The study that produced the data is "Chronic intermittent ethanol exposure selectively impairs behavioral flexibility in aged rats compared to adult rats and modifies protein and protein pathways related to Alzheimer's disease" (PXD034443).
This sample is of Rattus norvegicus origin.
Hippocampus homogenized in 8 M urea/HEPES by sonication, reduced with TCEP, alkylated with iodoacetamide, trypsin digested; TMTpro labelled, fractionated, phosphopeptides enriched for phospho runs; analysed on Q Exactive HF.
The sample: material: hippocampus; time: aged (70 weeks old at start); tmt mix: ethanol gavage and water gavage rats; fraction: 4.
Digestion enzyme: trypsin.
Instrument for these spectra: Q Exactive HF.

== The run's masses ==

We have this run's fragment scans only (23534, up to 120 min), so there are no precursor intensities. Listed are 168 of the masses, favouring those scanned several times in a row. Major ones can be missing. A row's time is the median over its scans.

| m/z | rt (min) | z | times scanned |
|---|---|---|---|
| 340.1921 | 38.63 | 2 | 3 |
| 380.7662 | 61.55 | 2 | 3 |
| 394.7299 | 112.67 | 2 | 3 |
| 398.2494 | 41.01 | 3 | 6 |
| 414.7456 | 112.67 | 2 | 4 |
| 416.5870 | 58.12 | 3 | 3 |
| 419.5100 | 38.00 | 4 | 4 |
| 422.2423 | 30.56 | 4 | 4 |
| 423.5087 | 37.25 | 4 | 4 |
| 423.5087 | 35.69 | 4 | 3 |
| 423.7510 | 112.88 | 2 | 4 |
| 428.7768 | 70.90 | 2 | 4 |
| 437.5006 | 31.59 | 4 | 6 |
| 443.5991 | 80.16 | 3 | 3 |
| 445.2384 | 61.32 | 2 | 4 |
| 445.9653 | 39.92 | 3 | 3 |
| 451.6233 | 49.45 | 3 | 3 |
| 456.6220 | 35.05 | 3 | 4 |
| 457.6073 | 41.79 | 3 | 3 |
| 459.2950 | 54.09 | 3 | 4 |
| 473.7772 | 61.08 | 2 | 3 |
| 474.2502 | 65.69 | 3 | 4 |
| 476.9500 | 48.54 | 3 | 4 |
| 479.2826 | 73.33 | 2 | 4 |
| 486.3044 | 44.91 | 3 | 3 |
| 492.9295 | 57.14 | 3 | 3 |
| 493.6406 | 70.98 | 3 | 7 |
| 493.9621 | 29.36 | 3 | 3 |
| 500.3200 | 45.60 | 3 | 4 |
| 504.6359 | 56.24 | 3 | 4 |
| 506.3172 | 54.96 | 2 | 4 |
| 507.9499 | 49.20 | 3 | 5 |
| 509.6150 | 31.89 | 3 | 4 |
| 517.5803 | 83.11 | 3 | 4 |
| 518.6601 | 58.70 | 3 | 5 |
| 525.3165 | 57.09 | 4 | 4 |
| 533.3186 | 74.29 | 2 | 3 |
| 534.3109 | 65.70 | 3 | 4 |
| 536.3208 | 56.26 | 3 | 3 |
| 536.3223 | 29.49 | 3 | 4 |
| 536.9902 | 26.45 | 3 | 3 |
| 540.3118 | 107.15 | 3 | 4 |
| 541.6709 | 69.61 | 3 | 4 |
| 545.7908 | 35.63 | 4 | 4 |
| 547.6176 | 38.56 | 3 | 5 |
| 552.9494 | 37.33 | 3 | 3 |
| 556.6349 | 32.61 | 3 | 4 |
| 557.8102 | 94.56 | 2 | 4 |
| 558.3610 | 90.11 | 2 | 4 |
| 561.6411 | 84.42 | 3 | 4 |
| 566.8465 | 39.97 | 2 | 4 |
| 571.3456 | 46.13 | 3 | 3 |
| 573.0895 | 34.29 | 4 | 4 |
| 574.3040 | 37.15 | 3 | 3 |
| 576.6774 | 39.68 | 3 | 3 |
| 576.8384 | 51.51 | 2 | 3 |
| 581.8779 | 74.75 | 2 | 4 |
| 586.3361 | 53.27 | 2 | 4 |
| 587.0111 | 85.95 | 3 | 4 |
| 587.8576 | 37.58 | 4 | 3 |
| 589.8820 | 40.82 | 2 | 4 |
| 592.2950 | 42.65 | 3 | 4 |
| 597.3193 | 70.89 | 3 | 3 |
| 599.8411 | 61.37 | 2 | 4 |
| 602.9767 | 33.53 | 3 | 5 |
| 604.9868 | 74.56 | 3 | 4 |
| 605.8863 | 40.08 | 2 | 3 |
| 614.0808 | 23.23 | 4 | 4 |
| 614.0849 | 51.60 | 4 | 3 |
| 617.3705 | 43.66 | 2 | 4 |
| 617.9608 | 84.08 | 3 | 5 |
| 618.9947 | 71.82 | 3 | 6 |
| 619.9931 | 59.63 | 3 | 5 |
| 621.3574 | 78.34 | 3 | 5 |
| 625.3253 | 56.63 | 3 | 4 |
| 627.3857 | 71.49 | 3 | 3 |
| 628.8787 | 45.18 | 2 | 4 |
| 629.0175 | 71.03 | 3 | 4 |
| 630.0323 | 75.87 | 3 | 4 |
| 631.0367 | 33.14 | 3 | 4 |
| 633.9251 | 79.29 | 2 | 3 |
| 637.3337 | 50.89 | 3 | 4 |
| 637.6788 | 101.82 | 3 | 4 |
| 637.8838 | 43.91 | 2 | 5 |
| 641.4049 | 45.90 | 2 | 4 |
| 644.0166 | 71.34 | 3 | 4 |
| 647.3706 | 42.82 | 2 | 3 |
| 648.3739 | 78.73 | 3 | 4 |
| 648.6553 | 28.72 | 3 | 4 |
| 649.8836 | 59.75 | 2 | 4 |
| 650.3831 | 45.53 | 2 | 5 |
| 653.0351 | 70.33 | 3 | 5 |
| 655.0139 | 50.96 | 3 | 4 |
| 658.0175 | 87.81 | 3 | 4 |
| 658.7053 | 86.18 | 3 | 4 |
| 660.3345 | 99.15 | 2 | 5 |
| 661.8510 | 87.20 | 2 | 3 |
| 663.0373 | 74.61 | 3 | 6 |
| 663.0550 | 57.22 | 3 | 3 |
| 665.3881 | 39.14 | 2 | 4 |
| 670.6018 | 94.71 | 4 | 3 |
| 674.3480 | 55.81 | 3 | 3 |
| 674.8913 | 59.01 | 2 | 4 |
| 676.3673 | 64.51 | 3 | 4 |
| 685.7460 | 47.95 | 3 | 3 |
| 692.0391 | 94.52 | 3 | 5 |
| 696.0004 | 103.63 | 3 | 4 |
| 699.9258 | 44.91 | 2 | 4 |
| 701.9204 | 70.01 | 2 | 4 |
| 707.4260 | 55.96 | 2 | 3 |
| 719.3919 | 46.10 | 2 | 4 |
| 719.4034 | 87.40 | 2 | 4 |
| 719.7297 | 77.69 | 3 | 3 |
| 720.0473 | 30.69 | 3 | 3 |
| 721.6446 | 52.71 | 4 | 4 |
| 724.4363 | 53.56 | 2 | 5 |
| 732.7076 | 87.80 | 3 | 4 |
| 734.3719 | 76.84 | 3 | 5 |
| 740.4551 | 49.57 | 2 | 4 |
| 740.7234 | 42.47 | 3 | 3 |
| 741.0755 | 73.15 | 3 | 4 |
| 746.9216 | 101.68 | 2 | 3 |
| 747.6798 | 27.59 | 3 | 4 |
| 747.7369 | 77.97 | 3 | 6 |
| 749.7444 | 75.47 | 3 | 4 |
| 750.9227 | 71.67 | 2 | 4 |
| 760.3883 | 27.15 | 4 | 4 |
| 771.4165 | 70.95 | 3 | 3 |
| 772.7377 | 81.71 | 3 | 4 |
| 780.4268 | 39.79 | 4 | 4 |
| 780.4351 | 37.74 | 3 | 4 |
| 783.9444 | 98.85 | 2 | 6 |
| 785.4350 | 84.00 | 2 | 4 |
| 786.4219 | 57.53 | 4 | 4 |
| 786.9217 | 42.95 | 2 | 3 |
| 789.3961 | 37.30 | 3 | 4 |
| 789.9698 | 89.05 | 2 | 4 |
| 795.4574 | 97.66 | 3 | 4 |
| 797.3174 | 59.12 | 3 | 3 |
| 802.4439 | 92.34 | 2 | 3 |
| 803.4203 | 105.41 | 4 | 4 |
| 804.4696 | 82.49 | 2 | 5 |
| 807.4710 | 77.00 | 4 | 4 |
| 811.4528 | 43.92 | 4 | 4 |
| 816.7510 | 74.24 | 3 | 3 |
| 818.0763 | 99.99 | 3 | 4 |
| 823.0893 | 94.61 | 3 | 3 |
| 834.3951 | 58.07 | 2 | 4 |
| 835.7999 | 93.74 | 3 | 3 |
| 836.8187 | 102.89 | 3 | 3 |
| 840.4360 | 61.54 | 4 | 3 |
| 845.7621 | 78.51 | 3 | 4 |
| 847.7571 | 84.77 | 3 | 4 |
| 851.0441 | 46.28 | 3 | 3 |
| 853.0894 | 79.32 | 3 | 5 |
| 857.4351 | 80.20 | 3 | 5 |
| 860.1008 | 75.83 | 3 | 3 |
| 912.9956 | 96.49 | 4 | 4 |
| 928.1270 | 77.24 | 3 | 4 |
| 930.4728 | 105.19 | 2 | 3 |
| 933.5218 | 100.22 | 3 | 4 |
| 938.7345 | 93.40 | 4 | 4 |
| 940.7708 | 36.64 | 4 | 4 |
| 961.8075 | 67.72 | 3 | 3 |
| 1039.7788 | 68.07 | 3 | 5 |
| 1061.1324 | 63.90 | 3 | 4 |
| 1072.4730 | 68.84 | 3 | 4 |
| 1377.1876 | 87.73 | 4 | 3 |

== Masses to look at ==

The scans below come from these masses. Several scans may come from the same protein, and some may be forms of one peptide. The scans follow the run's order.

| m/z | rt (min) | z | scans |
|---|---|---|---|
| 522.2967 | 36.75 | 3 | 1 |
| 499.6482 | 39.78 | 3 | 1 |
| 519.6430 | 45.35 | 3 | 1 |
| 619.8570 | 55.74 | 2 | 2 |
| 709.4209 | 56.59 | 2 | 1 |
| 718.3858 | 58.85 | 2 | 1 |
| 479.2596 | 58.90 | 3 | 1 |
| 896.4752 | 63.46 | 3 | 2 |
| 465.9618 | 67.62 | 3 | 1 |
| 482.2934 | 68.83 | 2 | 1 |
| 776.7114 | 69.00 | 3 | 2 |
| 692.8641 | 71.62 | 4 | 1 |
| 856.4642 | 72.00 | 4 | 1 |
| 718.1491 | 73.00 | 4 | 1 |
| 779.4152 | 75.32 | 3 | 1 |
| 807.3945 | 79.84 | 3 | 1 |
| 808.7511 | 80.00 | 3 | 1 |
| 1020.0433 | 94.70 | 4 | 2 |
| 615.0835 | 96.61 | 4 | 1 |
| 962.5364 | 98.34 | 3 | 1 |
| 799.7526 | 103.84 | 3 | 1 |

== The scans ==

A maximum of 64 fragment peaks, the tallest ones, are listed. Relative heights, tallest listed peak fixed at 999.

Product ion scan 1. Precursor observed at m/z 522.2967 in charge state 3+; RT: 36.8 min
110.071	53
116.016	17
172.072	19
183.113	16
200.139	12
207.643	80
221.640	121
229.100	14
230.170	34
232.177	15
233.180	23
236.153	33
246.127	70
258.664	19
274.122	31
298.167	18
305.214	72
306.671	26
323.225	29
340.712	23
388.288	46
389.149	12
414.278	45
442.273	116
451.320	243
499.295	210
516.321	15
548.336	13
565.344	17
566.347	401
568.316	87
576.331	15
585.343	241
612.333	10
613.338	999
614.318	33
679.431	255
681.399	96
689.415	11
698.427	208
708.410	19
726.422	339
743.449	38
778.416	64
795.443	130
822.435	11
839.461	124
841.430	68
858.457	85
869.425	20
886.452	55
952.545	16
Peaks accounted for: {"451.320": "y1", "566.347": "y2", "679.431": "y3", "839.461": "y4", "952.545": "y5", "442.273": "b1", "221.640": "b1^2+", "499.295": "b2", "613.338": "b3", "726.422": "b4", "886.452": "b5", "548.336": "y2-H2O", "822.435": "y4-NH3", "298.167": "b3-H2O^2+", "708.410": "b4-H2O", "869.425": "b5-NH3", "414.278": "a1", "585.343": "a3", "698.427": "a4", "858.457": "a5", "172.072": "int(GN)", "246.127": "int(LC[Carbamidomethyl]-CO)", "274.122": "int(LC[Carbamidomethyl])", "389.149": "int(C[Carbamidomethyl]LD)", "110.071": "imm(H)", "305.214": "cleaved tag"}
Peptide call: [TMTpro]-HGNLC[Carbamidomethyl]LDK[TMTpro]
Confidence in the match: firm, 99%
Source protein: UDP-N-acetylglucosamine--peptide N-acetylglucosaminyltransferase 110 kDa subunit (Ogt, P56558)

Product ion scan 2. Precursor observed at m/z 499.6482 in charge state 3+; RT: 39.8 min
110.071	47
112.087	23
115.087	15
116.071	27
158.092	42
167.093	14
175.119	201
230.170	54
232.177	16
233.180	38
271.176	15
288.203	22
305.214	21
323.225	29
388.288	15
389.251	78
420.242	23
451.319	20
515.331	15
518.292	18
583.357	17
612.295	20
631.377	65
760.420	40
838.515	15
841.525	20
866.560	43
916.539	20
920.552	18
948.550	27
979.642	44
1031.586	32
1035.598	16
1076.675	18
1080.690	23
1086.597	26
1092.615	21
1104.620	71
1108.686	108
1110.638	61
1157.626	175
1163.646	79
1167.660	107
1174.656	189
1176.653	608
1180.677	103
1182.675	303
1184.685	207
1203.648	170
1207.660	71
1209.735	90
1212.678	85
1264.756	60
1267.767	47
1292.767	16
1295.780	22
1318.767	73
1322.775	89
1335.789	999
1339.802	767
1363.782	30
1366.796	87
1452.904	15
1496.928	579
Peaks accounted for: {"175.119": "y1", "288.203": "y2", "389.251": "y3", "518.292": "y4", "631.377": "y5", "760.420": "y6", "866.560": "b2", "979.642": "b3", "1108.686": "b4", "1209.735": "b5", "158.092": "y1-NH3", "271.176": "y2-NH3", "1080.690": "a4", "1496.928": "parent", "112.087": "imm(R-NH3)", "305.214": "cleaved tag"}
Peptide call: [TMTpro]-K[TMTpro]ELETLR
Confidence in the match: good, 90%
Source protein: Formin-like 1 (Fmnl1, A0A8I5ZYX6)

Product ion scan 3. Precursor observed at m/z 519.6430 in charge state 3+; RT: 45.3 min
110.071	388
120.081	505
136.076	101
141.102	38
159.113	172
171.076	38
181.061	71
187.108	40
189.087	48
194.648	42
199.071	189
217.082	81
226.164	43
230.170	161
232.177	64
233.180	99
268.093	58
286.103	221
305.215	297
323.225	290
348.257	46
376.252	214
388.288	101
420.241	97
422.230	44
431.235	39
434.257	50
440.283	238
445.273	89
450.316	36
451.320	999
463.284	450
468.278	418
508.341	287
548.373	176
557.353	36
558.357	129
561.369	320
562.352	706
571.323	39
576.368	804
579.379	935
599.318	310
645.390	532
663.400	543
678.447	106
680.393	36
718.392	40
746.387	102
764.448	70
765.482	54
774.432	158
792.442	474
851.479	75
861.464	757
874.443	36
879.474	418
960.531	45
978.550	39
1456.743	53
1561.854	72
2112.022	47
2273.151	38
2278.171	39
Peaks accounted for: {"451.320": "y1", "226.164": "y1^2+", "579.379": "y2", "678.447": "y3", "765.482": "y4", "376.252": "b1", "463.284": "b2", "576.368": "b3", "663.400": "b4", "792.442": "b5", "879.474": "b6", "978.550": "b7", "561.369": "y2-H2O", "562.352": "y2-NH3", "445.273": "b2-H2O", "558.357": "b3-H2O", "645.390": "b4-H2O", "774.432": "b5-H2O", "861.464": "b6-H2O", "960.531": "b7-H2O", "348.257": "a1", "548.373": "a3", "764.448": "a5", "851.479": "a6", "159.113": "int(SV-CO)", "187.108": "int(SV)", "189.087": "int(SE-CO)", "199.071": "int(SE-H2O)", "217.082": "int(SE)", "305.215": "cleaved tag"}
Peptide call: [TMTpro]-ASLSESVQK[TMTpro]
Confidence in the match: firm, 99%
Source protein: Sirtuin 3 (Sirt3, A0A8I5XWT5)

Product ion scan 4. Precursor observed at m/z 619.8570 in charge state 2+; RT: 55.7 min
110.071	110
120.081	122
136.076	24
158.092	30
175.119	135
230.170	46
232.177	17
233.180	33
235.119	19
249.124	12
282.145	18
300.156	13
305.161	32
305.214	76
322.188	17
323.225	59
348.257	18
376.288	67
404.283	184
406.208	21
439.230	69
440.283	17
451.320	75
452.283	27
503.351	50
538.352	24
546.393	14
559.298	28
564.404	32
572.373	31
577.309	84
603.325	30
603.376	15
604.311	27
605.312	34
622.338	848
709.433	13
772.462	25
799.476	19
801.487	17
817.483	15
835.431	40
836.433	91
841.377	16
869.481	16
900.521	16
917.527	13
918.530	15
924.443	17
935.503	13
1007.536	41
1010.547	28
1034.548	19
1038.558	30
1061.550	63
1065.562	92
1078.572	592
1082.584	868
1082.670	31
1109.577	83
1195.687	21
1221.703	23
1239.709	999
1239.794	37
Peaks accounted for: {"175.119": "y1", "322.188": "y2", "835.431": "y7", "404.283": "b1", "503.351": "b2", "917.527": "b6", "158.092": "y1-NH3", "305.161": "y2-NH3", "406.208": "y3-NH3", "603.325": "y5-H2O", "604.311": "y5-NH3", "376.288": "a1", "120.081": "imm(F)", "305.214": "cleaved tag", "918.530": "b6 isotope"}
Peptide call: [TMTpro]-VVDPTTFR
Confidence in the match: good, 90%
Source protein: Reticulon-4 receptor (Rtn4r, Q99M75)

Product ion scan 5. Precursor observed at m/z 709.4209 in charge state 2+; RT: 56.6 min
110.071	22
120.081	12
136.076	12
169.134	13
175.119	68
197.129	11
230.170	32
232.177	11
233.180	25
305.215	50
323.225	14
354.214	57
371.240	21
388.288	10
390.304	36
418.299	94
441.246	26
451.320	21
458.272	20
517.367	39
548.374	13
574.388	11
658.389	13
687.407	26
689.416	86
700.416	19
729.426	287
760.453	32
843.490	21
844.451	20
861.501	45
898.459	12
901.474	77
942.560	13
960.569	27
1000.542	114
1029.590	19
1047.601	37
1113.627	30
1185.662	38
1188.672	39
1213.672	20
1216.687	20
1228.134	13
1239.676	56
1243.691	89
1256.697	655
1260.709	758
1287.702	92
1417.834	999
Peaks accounted for: {"175.119": "y1", "371.240": "y3", "458.272": "y4", "658.389": "y6", "729.426": "y7", "844.451": "y8", "901.474": "y9", "1000.542": "y10", "418.299": "b1", "517.367": "b2", "574.388": "b3", "689.416": "b4", "760.453": "b5", "861.501": "b6", "960.569": "b7", "1047.601": "b8", "354.214": "y3-NH3", "441.246": "y4-NH3", "843.490": "b6-H2O", "942.560": "b7-H2O", "1029.590": "b8-H2O", "390.304": "a1", "700.416": "parent-H2O^2+", "1417.834": "parent", "305.215": "cleaved tag"}
Peptide call: [TMTpro]-LVGDATVSPVR
Confidence in the match: firm, 99%
Source protein: D-aspartate oxidase (Ddo, D3ZDM7)

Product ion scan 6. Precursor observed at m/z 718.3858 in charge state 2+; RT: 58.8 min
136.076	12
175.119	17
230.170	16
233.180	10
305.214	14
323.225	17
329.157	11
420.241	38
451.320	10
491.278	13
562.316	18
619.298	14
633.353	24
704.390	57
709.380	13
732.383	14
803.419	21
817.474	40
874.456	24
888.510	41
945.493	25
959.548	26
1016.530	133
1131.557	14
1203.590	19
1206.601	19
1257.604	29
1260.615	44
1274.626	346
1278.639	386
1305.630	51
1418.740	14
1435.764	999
Peaks accounted for: {"175.119": "y1", "619.298": "y6", "732.383": "y7", "803.419": "y8", "874.456": "y9", "945.493": "y10", "1016.530": "y11", "420.241": "b1", "491.278": "b2", "562.316": "b3", "633.353": "b4", "704.390": "b5", "817.474": "b6", "888.510": "b7", "959.548": "b8", "329.157": "y3-NH3", "709.380": "parent-H2O^2+", "1435.764": "parent", "305.214": "cleaved tag"}
Peptide call: [TMTpro]-DAAAALAAMNGR
Confidence in the match: firm, 99%
Source protein: Nucleolysin TIAR (Tial1, A0A9K3Y710)

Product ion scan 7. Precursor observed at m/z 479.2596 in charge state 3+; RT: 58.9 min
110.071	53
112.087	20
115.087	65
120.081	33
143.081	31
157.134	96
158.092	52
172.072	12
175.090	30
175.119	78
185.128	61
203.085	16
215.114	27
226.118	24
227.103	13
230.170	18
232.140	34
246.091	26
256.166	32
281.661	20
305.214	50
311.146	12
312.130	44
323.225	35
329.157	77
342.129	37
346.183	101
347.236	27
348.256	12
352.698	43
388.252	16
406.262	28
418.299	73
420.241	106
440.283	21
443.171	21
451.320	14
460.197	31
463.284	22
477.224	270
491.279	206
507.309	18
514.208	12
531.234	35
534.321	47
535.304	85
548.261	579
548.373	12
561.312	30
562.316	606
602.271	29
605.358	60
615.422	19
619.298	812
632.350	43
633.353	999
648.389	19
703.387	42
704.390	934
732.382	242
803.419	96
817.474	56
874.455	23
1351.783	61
Same neutral mass as scan 6, in a different charge state and at about the same time. The peaks in common include scan 6's b4, b5, b6, y1, y6, y7, y8 and y9.
Peaks accounted for: {"175.119": "y1", "232.140": "y2", "346.183": "y3", "477.224": "y4", "548.261": "y5", "619.298": "y6", "732.382": "y7", "803.419": "y8", "874.455": "y9", "420.241": "b1", "491.279": "b2", "562.316": "b3", "633.353": "b4", "704.390": "b5", "817.474": "b6", "158.092": "y1-NH3", "215.114": "y2-NH3", "329.157": "y3-NH3", "460.197": "y4-NH3", "531.234": "y5-NH3", "602.271": "y6-NH3", "463.284": "a2", "534.321": "a3", "605.358": "a4", "115.087": "int(AA-CO)", "143.081": "int(AA)", "157.134": "int(AL-CO)", "172.072": "int(NG)", "175.090": "int(AM-CO)", "185.128": "int(AL)", "203.085": "int(AM)", "246.091": "int(MN)", "256.166": "int(AAL)", "112.087": "imm(R-NH3)", "305.214": "cleaved tag"}
Peptide call: [TMTpro]-DAAAALAAMNGR
Confidence in the match: firm, 99%
Source protein: Nucleolysin TIAR (Tial1, A0A9K3Y710)

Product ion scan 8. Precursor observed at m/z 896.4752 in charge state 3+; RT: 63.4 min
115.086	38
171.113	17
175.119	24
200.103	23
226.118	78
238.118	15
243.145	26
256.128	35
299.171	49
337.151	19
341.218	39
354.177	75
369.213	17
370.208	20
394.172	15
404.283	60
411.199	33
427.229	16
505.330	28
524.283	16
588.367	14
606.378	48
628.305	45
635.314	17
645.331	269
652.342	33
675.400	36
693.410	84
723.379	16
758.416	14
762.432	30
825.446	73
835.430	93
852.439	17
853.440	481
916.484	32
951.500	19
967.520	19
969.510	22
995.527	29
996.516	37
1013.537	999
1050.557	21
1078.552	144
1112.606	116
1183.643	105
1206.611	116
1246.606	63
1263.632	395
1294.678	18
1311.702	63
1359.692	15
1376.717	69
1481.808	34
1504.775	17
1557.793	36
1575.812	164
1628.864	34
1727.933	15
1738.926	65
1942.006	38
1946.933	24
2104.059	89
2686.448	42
Peaks accounted for: {"175.119": "y1", "645.331": "y6", "758.416": "y7", "916.484": "y9", "1013.537": "y10", "1112.606": "y11", "1183.643": "y12", "1311.702": "y13", "1481.808": "y15", "404.283": "b1", "505.330": "b2", "606.378": "b3", "693.410": "b4", "853.440": "b5", "1078.552": "b7", "1206.611": "b8", "1263.632": "b9", "1376.717": "b10", "1504.775": "b11", "1575.812": "b12", "628.305": "y6-NH3", "995.527": "y10-H2O", "996.516": "y10-NH3", "1294.678": "y13-NH3", "588.367": "b3-H2O", "675.400": "b4-H2O", "835.430": "b5-H2O", "1246.606": "b9-NH3", "1359.692": "b10-NH3", "1557.793": "b12-H2O", "825.446": "a5", "1050.557": "a7", "171.113": "int(GL)", "200.103": "int(QA)", "226.118": "int(PQ)", "238.118": "int(PTG-H2O)", "256.128": "int(PTG)", "299.171": "int(QGL)", "354.177": "int(PQQ)", "369.213": "int(AVPT)", "370.208": "int(GLQA)", "411.199": "int(PQQG)", "427.229": "int(QQGL)", "524.283": "int(PQQGL)", "652.342": "int(PQQGLQ)"}
Peptide call: [TMTpro]-VTTSC[Carbamidomethyl]PQQGLQAVPTGIPASSQR
Confidence in the match: firm, 99%
Source protein: Reticulon-4 receptor (Rtn4r, Q99M75)

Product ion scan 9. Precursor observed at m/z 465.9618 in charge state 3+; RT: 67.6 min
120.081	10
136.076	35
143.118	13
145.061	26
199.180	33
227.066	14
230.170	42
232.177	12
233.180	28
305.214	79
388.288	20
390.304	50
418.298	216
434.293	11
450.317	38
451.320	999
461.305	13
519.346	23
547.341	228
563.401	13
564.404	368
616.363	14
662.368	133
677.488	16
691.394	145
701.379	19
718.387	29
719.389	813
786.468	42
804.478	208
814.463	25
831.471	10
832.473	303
Peaks accounted for: {"451.320": "y1", "564.404": "y2", "677.488": "y3", "418.298": "b1", "547.341": "b2", "662.368": "b3", "719.389": "b4", "832.473": "b5", "434.293": "y1-NH3", "701.379": "b4-H2O", "814.463": "b5-H2O", "390.304": "a1", "519.346": "a2", "691.394": "a4", "804.478": "a5", "305.214": "cleaved tag"}
Peptide call: [TMTpro]-LEDGLLK[TMTpro]
Confidence in the match: fair, 70%
Alternative assignments: none of these (speculative, 30%)

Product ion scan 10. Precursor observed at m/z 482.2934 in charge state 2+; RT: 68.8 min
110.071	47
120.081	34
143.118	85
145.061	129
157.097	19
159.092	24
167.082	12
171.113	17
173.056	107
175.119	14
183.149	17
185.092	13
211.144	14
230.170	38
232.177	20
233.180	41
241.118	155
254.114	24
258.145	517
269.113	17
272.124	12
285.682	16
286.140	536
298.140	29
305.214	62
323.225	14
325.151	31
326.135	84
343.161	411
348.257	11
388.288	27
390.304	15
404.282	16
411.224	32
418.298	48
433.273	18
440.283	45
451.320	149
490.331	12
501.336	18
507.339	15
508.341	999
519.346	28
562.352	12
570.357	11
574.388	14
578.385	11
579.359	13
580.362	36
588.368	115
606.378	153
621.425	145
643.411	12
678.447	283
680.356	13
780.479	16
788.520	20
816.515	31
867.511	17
Peaks accounted for: {"451.320": "y1", "508.341": "y2", "621.425": "y3", "678.447": "y4", "286.140": "b3", "343.161": "b4", "490.331": "y2-H2O", "325.151": "b4-H2O", "171.113": "a2", "258.145": "a3", "145.061": "int(SG)", "305.214": "cleaved tag"}
Peptide call: [Acetyl]-GVSGLGK[TMTpro]
Confidence in the match: good, 95%
Source protein: Multidrug resistance-associated protein 1 (Abcc1, Q8CG09)

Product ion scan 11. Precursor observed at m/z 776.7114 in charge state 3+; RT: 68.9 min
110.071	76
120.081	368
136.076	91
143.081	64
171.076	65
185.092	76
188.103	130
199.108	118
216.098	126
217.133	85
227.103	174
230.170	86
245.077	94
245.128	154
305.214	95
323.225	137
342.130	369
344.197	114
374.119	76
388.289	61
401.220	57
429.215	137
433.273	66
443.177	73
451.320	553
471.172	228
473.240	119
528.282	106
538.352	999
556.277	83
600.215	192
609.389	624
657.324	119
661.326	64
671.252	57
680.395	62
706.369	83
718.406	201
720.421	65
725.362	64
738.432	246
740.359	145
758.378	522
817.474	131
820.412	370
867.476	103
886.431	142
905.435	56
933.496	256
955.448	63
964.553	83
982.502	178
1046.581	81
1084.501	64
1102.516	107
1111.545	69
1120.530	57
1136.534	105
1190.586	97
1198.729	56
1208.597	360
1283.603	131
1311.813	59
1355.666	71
Peaks accounted for: {"451.320": "y1", "538.352": "y2", "609.389": "y3", "738.432": "y4", "867.476": "y5", "982.502": "y6", "1111.545": "y7", "556.277": "y7^2+", "1208.597": "y8", "1355.666": "y9", "216.098": "b2", "1120.530": "b10", "720.421": "y4-H2O", "1190.586": "y8-H2O", "725.362": "b7-H2O", "955.448": "b9-H2O", "1102.516": "b10-H2O", "188.103": "a2", "185.092": "int(PS)", "199.108": "int(TP)", "217.133": "int(PF-CO)", "227.103": "int(PE)", "245.077": "int(ED)", "245.128": "int(PF)", "342.130": "int(PED)", "344.197": "int(PFV)", "374.119": "int(EDE)", "429.215": "int(PSPF)", "471.172": "int(PEDE)", "473.240": "int(PFVE)", "528.282": "int(PSPFV)", "600.215": "int(PEDEE)", "657.324": "int(PSPFVE)", "671.252": "int(PEDEEA)", "120.081": "imm(F)", "305.214": "cleaved tag"}
Peptide call: NTPSPFVETFPEDEEASK[TMTpro]
Confidence in the match: firm, 99%
Source protein: Glutamate--cysteine ligase catalytic subunit (Gclc, P19468)

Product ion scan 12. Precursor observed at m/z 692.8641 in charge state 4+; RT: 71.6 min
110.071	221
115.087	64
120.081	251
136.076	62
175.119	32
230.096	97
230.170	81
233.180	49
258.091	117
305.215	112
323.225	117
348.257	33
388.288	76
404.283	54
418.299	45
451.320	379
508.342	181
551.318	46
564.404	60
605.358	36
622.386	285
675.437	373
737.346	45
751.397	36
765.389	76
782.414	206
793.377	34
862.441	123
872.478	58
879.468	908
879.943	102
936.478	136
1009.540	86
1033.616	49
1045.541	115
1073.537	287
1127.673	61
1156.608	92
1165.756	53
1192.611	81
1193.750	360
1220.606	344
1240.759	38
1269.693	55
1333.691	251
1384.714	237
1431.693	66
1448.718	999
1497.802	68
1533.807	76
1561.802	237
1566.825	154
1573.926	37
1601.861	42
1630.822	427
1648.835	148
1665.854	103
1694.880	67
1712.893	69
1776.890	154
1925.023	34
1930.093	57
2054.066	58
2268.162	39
Peaks accounted for: {"451.320": "y1", "508.342": "y2", "622.386": "y3", "782.414": "y4", "879.468": "y5", "404.283": "b1", "551.318": "b2", "751.397": "b4", "936.478": "b6", "1073.537": "b7", "1220.606": "b8", "1333.691": "b9", "1448.718": "b10", "1561.802": "b11", "1648.835": "b12", "1776.890": "b13", "605.358": "y3-NH3", "765.389": "y4-NH3", "862.441": "y5-NH3", "872.478": "b6-CH4SO", "1009.540": "b7-CH4SO", "1156.608": "b8-CH4SO", "1269.693": "b9-CH4SO", "1431.693": "b10-NH3", "1497.802": "b11-CH4SO", "1630.822": "b12-H2O", "1712.893": "b13-CH4SO", "879.943": "b13-H2O^2+", "1045.541": "a7", "1192.611": "a8", "1533.807": "a11", "1384.714": "parent^2+", "230.096": "int(PC[Carbamidomethyl]-CO)", "258.091": "int(PC[Carbamidomethyl])", "110.071": "imm(H)", "120.081": "imm(F)", "305.215": "cleaved tag"}
Peptide call: [TMTpro]-VM[Oxidation]AEANHFIDLSQIPC[Carbamidomethyl]NGK[TMTpro]
Confidence in the match: firm, 99%
Source protein: UDP-N-acetylglucosamine--peptide N-acetylglucosaminyltransferase 110 kDa subunit (Ogt, P56558)

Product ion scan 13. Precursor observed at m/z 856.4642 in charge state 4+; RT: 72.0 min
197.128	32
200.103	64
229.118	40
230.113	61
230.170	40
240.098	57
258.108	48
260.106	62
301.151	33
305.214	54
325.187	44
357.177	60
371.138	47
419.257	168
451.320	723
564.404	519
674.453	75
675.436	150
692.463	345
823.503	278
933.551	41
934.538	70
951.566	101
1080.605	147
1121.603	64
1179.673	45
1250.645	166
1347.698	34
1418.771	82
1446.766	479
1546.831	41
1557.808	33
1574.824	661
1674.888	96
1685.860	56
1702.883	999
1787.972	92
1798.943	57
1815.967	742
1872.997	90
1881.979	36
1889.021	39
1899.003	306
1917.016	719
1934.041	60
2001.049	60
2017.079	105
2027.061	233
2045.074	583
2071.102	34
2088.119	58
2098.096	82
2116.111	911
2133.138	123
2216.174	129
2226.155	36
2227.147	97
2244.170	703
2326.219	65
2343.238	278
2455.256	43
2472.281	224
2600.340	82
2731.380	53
Peaks accounted for: {"451.320": "y1", "564.404": "y2", "692.463": "y3", "823.503": "y4", "951.566": "y5", "1080.605": "y6", "1179.673": "y7", "419.257": "b1", "1121.603": "b7", "1250.645": "b8", "1347.698": "b9", "1446.766": "b10", "1574.824": "b11", "1702.883": "b12", "1815.967": "b13", "1917.016": "b14", "2045.074": "b15", "2116.111": "b16", "2244.170": "b17", "2343.238": "b18", "2472.281": "b19", "2600.340": "b20", "2731.380": "b21", "674.453": "y3-H2O", "675.436": "y3-NH3", "934.538": "y5-NH3", "1557.808": "b11-NH3", "1685.860": "b12-NH3", "1798.943": "b13-NH3", "1899.003": "b14-H2O", "2027.061": "b15-H2O", "2098.096": "b16-H2O", "2226.155": "b17-H2O", "2227.147": "b17-NH3", "2326.219": "b18-NH3", "2455.256": "b19-NH3", "1418.771": "a10", "1546.831": "a11", "1674.888": "a12", "1787.972": "a13", "1889.021": "a14", "2017.079": "a15", "2088.119": "a16", "2216.174": "a17", "197.128": "int(PV)", "200.103": "int(QA)", "229.118": "int(VE)", "230.113": "int(TQ)", "240.098": "int(EQ-H2O)", "258.108": "int(EQ)", "260.106": "int(QM)", "301.151": "int(TQA)", "325.187": "int(PVQ)", "357.177": "int(QVE)", "305.214": "cleaved tag"}
Peptide call: [TMTpro]-NPSTNFREPVQQLTQAQVEQMQLK[TMTpro]
Confidence in the match: firm, 99%
Source protein: Spermidine synthase (Srm, M0RCX8)

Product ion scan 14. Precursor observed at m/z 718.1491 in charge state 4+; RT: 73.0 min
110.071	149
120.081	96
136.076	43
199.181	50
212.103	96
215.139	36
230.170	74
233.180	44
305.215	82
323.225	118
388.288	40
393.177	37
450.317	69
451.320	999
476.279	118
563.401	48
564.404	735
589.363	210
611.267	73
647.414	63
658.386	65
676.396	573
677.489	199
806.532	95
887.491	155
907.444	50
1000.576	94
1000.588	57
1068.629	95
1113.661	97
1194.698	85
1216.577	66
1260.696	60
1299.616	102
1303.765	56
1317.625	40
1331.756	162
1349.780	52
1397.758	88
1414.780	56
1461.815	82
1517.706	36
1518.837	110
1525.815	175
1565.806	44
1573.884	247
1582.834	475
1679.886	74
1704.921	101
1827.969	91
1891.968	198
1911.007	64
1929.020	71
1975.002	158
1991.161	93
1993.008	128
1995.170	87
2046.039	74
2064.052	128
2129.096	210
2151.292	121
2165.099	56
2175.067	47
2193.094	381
Peaks accounted for: {"451.320": "y1", "564.404": "y2", "677.489": "y3", "806.532": "y4", "476.279": "b2", "589.363": "b3", "676.396": "b4", "887.491": "b6", "1000.576": "b7", "1113.661": "b8", "1260.696": "b9", "1397.758": "b10", "1525.815": "b11", "1582.834": "b12", "1679.886": "b13", "1891.968": "b15", "1993.008": "b16", "2064.052": "b17", "2193.094": "b18", "658.386": "b4-H2O", "1461.815": "b11-CH4SO", "1518.837": "b12-CH4SO", "1565.806": "b12-NH3", "1827.969": "b15-CH4SO", "1929.020": "b16-CH4SO", "1975.002": "b16-H2O", "2046.039": "b17-H2O", "2129.096": "b18-CH4SO", "2175.067": "b18-H2O", "2165.099": "a18", "212.103": "int(PN)", "611.267": "int(PPDTAE)", "110.071": "imm(H)", "305.215": "cleaved tag"}
Peptide call: [TMTpro]-GNLSPNLLM[Oxidation]HQGPPDTAELIK[TMTpro]
Confidence in the match: firm, 99%
Source protein: Alpha-ketoglutarate dehydrogenase subunit 4 (Kgd4, A0A8I6GIV1)

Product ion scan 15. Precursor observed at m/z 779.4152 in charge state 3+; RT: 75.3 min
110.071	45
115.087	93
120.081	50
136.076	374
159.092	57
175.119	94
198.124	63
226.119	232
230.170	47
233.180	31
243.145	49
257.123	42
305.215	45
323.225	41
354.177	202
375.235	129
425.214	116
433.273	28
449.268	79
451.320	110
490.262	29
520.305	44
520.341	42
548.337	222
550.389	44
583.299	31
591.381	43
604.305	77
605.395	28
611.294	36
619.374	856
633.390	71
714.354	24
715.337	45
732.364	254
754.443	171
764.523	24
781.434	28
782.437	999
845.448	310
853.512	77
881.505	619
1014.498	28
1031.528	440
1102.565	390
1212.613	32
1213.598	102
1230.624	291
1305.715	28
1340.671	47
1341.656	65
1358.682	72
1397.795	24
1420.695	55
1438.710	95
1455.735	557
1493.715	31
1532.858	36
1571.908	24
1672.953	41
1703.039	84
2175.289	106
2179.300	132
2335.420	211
Peaks accounted for: {"175.119": "y1", "375.235": "y3", "490.262": "y4", "604.305": "y5", "732.364": "y6", "845.448": "y7", "1031.528": "y8", "1102.565": "y9", "1230.624": "y10", "1358.682": "y11", "1455.735": "y12", "449.268": "b2", "548.337": "b3", "619.374": "b4", "782.437": "b5", "881.505": "b6", "1305.715": "b10", "714.354": "y6-H2O", "715.337": "y6-NH3", "1014.498": "y8-NH3", "1212.613": "y10-H2O", "1213.598": "y10-NH3", "1340.671": "y11-H2O", "1341.656": "y11-NH3", "1438.710": "y12-NH3", "520.341": "a3", "591.381": "a4", "754.443": "a5", "853.512": "a6", "198.124": "int(PQ-CO)", "226.119": "int(PQ)", "257.123": "int(QQ)", "354.177": "int(PQQ)", "425.214": "int(PQQA)", "611.294": "int(PQQAW)", "136.076": "imm(Y)", "159.092": "imm(W)", "305.215": "cleaved tag"}
Peptide call: [TMTpro]-GSVAYVPQQAWIQNDSLR
Confidence in the match: firm, 99%
Source protein: Multidrug resistance-associated protein 1 (Abcc1, Q8CG09)

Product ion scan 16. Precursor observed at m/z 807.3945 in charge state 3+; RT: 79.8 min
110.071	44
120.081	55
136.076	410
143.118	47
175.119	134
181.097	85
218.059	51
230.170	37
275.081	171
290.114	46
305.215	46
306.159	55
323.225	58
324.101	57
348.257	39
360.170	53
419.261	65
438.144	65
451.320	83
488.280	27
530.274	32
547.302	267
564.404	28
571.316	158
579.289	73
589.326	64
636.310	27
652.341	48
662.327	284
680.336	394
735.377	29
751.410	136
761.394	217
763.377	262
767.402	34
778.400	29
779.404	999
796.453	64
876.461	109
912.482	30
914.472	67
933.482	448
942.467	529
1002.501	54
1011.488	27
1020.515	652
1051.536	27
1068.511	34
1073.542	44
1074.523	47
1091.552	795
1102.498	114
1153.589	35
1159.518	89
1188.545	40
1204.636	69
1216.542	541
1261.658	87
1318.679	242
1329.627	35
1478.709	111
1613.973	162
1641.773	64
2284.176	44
Peaks accounted for: {"175.119": "y1", "306.159": "y2", "547.302": "y4", "662.327": "y5", "763.377": "y6", "876.461": "y7", "933.482": "y8", "1020.515": "y9", "1091.552": "y10", "1204.636": "y11", "1261.658": "y12", "1318.679": "y13", "1478.709": "y14", "1641.773": "y15", "419.261": "b1", "579.289": "b2", "680.336": "b3", "779.404": "b4", "942.467": "b5", "1102.498": "b6", "1159.518": "b7", "1216.542": "b8", "1329.627": "b9", "530.274": "y4-NH3", "1002.501": "y9-H2O", "1073.542": "y10-H2O", "1074.523": "y10-NH3", "761.394": "b4-H2O", "652.341": "a3", "751.410": "a4", "914.472": "a5", "1188.545": "a8", "218.059": "int(C[Carbamidomethyl]G)", "275.081": "int(C[Carbamidomethyl]GG)", "324.101": "int(YC[Carbamidomethyl])", "438.144": "int(YC[Carbamidomethyl]GG)", "136.076": "imm(Y)", "305.215": "cleaved tag"}
Peptide call: [TMTpro]-NC[Carbamidomethyl]TVYC[Carbamidomethyl]GGIASGLTDQLMR
Confidence in the match: firm, 99%
Source protein: Nucleolysin TIAR (Tial1, A0A9K3Y710)

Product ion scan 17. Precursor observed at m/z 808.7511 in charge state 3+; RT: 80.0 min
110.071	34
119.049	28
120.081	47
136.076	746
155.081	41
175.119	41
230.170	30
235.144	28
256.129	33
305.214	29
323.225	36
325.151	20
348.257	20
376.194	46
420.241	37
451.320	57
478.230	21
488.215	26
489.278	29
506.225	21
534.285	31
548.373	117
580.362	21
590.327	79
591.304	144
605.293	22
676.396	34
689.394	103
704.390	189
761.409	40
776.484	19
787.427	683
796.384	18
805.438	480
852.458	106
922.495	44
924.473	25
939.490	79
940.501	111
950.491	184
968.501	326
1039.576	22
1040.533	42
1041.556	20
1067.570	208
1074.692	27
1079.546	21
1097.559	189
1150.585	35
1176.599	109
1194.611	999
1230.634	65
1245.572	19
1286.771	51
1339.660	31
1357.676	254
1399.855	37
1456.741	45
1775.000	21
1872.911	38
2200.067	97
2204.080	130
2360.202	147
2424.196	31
Peaks accounted for: {"175.119": "y1", "376.194": "y4", "489.278": "y5", "590.327": "y6", "689.394": "y7", "852.458": "y8", "939.490": "y9", "1040.533": "y10", "1097.559": "y11", "1194.611": "y12", "1357.676": "y13", "1456.741": "y14", "420.241": "b1", "534.285": "b3", "591.304": "b4", "704.390": "b5", "805.438": "b6", "968.501": "b7", "1067.570": "b8", "1230.634": "b9", "1079.546": "y11-H2O", "1176.599": "y12-H2O", "1339.660": "y13-H2O", "787.427": "b6-H2O", "950.491": "b7-H2O", "676.396": "a5", "940.501": "a7", "1039.576": "a8", "155.081": "int(PG)", "256.129": "int(PGT)", "506.225": "int(PGTSY)", "605.293": "int(PGTSYV)", "136.076": "imm(Y)", "305.214": "cleaved tag"}
Peptide call: [TMTpro]-DGGGLTYVYPGTSYVTLGGSR
Confidence in the match: firm, 99%
Source protein: D-aspartate oxidase (Ddo, D3ZDM7)

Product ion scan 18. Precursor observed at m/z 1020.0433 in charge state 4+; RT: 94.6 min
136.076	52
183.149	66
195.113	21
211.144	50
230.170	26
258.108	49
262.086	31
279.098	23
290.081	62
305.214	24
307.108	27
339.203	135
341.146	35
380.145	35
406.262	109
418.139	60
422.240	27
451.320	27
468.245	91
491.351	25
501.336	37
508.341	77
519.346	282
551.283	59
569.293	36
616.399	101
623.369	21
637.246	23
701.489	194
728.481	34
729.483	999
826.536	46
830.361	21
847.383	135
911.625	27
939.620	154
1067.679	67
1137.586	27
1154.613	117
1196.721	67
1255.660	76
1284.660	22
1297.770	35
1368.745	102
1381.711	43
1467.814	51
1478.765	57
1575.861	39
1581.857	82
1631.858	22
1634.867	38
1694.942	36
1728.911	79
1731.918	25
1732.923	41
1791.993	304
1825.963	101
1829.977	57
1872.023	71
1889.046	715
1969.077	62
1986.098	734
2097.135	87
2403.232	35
Peaks accounted for: {"451.320": "y1", "508.341": "y2", "623.369": "y3", "1154.613": "y7", "1255.660": "y8", "1368.745": "y9", "1467.814": "y10", "1581.857": "y11", "1694.942": "y12", "1791.993": "y13", "1889.046": "y14", "1986.098": "y15", "2403.232": "y18", "406.262": "b1", "519.346": "b2", "616.399": "b3", "729.483": "b4", "826.536": "b5", "939.620": "b6", "1067.679": "b7", "1196.721": "b8", "1297.770": "b9", "1575.861": "b11", "1137.586": "y7-NH3", "569.293": "y7-NH3^2+", "1872.023": "y14-NH3", "1969.077": "y15-NH3", "2097.135": "y16-NH3", "501.336": "b2-H2O", "491.351": "a2", "701.489": "a4", "911.625": "a6", "183.149": "int(LP-CO)", "195.113": "int(PP)", "211.144": "int(LP)", "258.108": "int(QE)", "262.086": "int(C[Carbamidomethyl]E-CO)", "279.098": "int(YD)", "290.081": "int(C[Carbamidomethyl]E)", "339.203": "int(PLQ)", "380.145": "int(TYD)", "418.139": "int(C[Carbamidomethyl]EQ)", "422.240": "int(PPLN)", "468.245": "int(PLQE)", "136.076": "imm(Y)", "305.214": "cleaved tag"}
Peptide call: [TMTpro]-TLPIPLQETYDVC[Carbamidomethyl]EQPPPLNVLTPYRDDGK[TMTpro]
Confidence in the match: firm, 99%
Source protein: Actin-binding protein WASF1 (Wasf1, Q5BJU7)

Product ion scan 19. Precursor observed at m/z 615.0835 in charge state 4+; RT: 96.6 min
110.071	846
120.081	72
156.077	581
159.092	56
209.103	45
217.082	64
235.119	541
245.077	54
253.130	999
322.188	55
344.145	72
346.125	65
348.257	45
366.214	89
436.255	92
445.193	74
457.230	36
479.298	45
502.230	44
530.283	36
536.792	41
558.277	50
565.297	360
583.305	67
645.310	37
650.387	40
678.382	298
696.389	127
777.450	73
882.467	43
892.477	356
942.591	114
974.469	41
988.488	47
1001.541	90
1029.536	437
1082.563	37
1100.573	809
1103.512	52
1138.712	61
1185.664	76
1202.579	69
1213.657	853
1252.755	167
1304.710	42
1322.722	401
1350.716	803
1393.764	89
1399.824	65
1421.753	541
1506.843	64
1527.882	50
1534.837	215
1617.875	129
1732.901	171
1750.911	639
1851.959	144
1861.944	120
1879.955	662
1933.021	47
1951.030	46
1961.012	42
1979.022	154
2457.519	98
Peaks accounted for: {"156.077": "y1", "253.130": "y2", "366.214": "y3", "479.298": "y4", "436.255": "b1", "565.297": "b2", "678.382": "b3", "777.450": "b4", "892.477": "b5", "1029.536": "b6", "1100.573": "b7", "1213.657": "b8", "1350.716": "b9", "1421.753": "b10", "1534.837": "b11", "1750.911": "b13", "1879.955": "b14", "1979.022": "b15", "235.119": "y2-H2O", "1082.563": "b7-H2O", "1617.875": "b12-H2O", "1732.901": "b13-H2O", "1861.944": "b14-H2O", "1961.012": "b15-H2O", "650.387": "a3", "1001.541": "a6", "1185.664": "a8", "1322.722": "a9", "1393.764": "a10", "1506.843": "a11", "1851.959": "a14", "1951.030": "a15", "209.103": "int(HA)", "217.082": "int(TD)", "245.077": "int(DE)", "322.188": "int(HAL)", "344.145": "int(DEV)", "346.125": "int(TDE)", "445.193": "int(TDEV)", "457.230": "int(EIVD)", "110.071": "imm(H)"}
Peptide call: [TMTpro]-MEIVDHALHALTDEVIIPH
Confidence in the match: firm, 99%
Source protein: Catenin delta 1 (Ctnnd1, A0ABK0LIE1)

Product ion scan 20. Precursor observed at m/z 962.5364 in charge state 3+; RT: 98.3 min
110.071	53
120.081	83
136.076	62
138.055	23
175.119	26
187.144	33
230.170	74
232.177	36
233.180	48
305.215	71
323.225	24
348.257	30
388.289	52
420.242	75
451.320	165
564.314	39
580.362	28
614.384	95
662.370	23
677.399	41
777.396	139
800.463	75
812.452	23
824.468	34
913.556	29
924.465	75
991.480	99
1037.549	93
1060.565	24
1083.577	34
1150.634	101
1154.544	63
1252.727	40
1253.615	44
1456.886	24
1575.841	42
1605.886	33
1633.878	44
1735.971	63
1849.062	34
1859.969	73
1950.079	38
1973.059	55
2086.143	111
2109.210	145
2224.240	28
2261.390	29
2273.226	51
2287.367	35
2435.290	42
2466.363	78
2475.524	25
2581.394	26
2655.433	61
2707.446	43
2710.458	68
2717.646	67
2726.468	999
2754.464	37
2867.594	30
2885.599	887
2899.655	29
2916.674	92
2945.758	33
Peaks accounted for: {"451.320": "y1", "614.384": "y2", "800.463": "y3", "913.556": "y4", "1252.727": "y7", "1735.971": "y11", "1849.062": "y12", "2109.210": "y14", "2224.240": "y15", "2466.363": "y17", "420.242": "b1", "662.370": "b3", "777.396": "b4", "924.465": "b5", "1037.549": "b6", "1150.634": "b7", "1633.878": "b11", "1859.969": "b13", "1973.059": "b14", "2086.143": "b15", "2435.290": "b17", "1605.886": "a11", "2885.599": "parent", "120.081": "imm(F)", "136.076": "imm(Y)", "305.215": "cleaved tag"}
Peptide call: [TMTpro]-DIEDFLLPTREPEILWYK[TMTpro]
Confidence in the match: firm, 99%
Source protein: Interleukin-1 receptor accessory protein-like 1 (Il1rapl1, P59824)

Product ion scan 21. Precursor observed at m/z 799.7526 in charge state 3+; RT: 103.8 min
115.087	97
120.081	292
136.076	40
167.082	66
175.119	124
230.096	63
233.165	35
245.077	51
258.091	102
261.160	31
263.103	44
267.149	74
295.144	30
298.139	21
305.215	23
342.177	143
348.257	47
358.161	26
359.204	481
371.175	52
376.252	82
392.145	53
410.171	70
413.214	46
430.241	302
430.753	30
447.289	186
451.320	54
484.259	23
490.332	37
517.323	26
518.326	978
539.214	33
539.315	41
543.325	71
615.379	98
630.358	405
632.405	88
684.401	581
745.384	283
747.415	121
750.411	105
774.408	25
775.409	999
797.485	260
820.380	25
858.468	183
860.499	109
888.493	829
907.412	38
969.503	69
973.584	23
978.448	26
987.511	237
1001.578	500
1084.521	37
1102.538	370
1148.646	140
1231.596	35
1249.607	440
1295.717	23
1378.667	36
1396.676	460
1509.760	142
Peaks accounted for: {"175.119": "y1", "359.204": "y3", "430.241": "y4", "543.325": "y5", "630.358": "y6", "745.384": "y7", "858.468": "y8", "987.511": "y9", "1102.538": "y10", "1249.607": "y11", "1396.676": "y12", "1509.760": "y13", "376.252": "b1", "447.289": "b2", "518.326": "b3", "615.379": "b4", "775.409": "b5", "888.493": "b6", "1001.578": "b7", "1148.646": "b8", "1295.717": "b9", "342.177": "y3-NH3", "413.214": "y4-NH3", "969.503": "y9-H2O", "1084.521": "y10-H2O", "1231.596": "y11-H2O", "1378.667": "y12-H2O", "348.257": "a1", "490.332": "a3", "747.415": "a5", "860.499": "a6", "973.584": "a7", "230.096": "int(PC[Carbamidomethyl]-CO)", "233.165": "int(IF-CO)", "245.077": "int(DE)", "258.091": "int(PC[Carbamidomethyl])", "261.160": "int(IF)", "263.103": "int(FD)", "267.149": "int(FF-CO)", "295.144": "int(FF)", "358.161": "int(DEL)", "371.175": "int(PC[Carbamidomethyl]I)", "392.145": "int(FDE)", "410.171": "int(FFD)", "484.259": "int(PC[Carbamidomethyl]II)", "539.214": "int(FFDE)", "120.081": "imm(F)", "305.215": "cleaved tag"}
Peptide call: [TMTpro]-AAAPC[Carbamidomethyl]IIFFDELDSLAPSR
Confidence in the match: firm, 99%
Source protein: Peroxisomal ATPase PEX6 (Pex6, P54777)

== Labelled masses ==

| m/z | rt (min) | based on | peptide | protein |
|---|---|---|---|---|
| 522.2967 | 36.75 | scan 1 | [TMTpro]-HGNLC[Carbamidomethyl]LDK[TMTpro] | Ogt |
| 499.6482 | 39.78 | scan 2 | [TMTpro]-K[TMTpro]ELETLR | Fmnl1 |
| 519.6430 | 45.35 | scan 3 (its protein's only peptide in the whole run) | [TMTpro]-ASLSESVQK[TMTpro] | Sirt3 (rests on one peptide) |
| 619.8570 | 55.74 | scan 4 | [TMTpro]-VVDPTTFR | Rtn4r |
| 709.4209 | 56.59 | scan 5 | [TMTpro]-LVGDATVSPVR | Ddo |
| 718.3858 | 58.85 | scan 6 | [TMTpro]-DAAAALAAMNGR | Tial1 |
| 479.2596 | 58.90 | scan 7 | [TMTpro]-DAAAALAAMNGR | Tial1 |
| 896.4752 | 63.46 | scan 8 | [TMTpro]-VTTSC[Carbamidomethyl]PQQGLQAVPTGIPASSQR | Rtn4r |
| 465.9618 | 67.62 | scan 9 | [TMTpro]-LEDGLLK[TMTpro] (uncertain) | - |
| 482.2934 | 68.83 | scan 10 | [Acetyl]-GVSGLGK[TMTpro] | Abcc1 |
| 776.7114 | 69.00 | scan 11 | NTPSPFVETFPEDEEASK[TMTpro] | Gclc |
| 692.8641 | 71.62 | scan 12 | [TMTpro]-VM[Oxidation]AEANHFIDLSQIPC[Carbamidomethyl]NGK[TMTpro] | Ogt |
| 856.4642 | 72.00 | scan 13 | [TMTpro]-NPSTNFREPVQQLTQAQVEQMQLK[TMTpro] | Srm |
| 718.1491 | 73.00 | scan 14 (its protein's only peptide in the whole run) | [TMTpro]-GNLSPNLLM[Oxidation]HQGPPDTAELIK[TMTpro] | Kgd4 (rests on one peptide) |
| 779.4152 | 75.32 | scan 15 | [TMTpro]-GSVAYVPQQAWIQNDSLR | Abcc1 |
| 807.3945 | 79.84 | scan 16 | [TMTpro]-NC[Carbamidomethyl]TVYC[Carbamidomethyl]GGIASGLTDQLMR | Tial1 |
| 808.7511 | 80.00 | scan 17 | [TMTpro]-DGGGLTYVYPGTSYVTLGGSR | Ddo |
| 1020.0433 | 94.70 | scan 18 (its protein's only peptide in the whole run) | [TMTpro]-TLPIPLQETYDVC[Carbamidomethyl]EQPPPLNVLTPYRDDGK[TMTpro] | Wasf1 (rests on one peptide) |
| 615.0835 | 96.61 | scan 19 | [TMTpro]-MEIVDHALHALTDEVIIPH | Ctnnd1 |
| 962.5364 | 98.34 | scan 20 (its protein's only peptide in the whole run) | [TMTpro]-DIEDFLLPTREPEILWYK[TMTpro] | Il1rapl1 (rests on one peptide) |
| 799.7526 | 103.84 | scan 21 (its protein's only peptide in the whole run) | [TMTpro]-AAAPC[Carbamidomethyl]IIFFDELDSLAPSR | Pex6 (rests on one peptide) |

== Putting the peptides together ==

- Scans 1 and 12: 2 peptides of UDP-N-acetylglucosamine--peptide N-acetylglucosaminyltransferase 110 kDa subunit (Ogt, P56558). These scans cover residues 517-524 and 595-613 of its 1036 residues.
- Scans 4 and 8: 2 peptides of Reticulon-4 receptor (Rtn4r, Q99M75). These scans cover residues 39-61 and 120-127 of its 473 residues.
- Scans 5 and 17: 2 peptides of D-aspartate oxidase (Ddo, D3ZDM7). These scans cover residues 190-200 and 217-237 of its 341 residues.
- Scans 6, 7 and 16: 2 peptides of Nucleolysin TIAR (Tial1, A0A9K3Y710). These scans cover residues 77-88 and 221-239 of its 392 residues.
- Scans 10 and 15: 2 peptides of Multidrug resistance-associated protein 1 (Abcc1, Q8CG09). These scans cover residues 707-724 and 886-892 of its 1532 residues.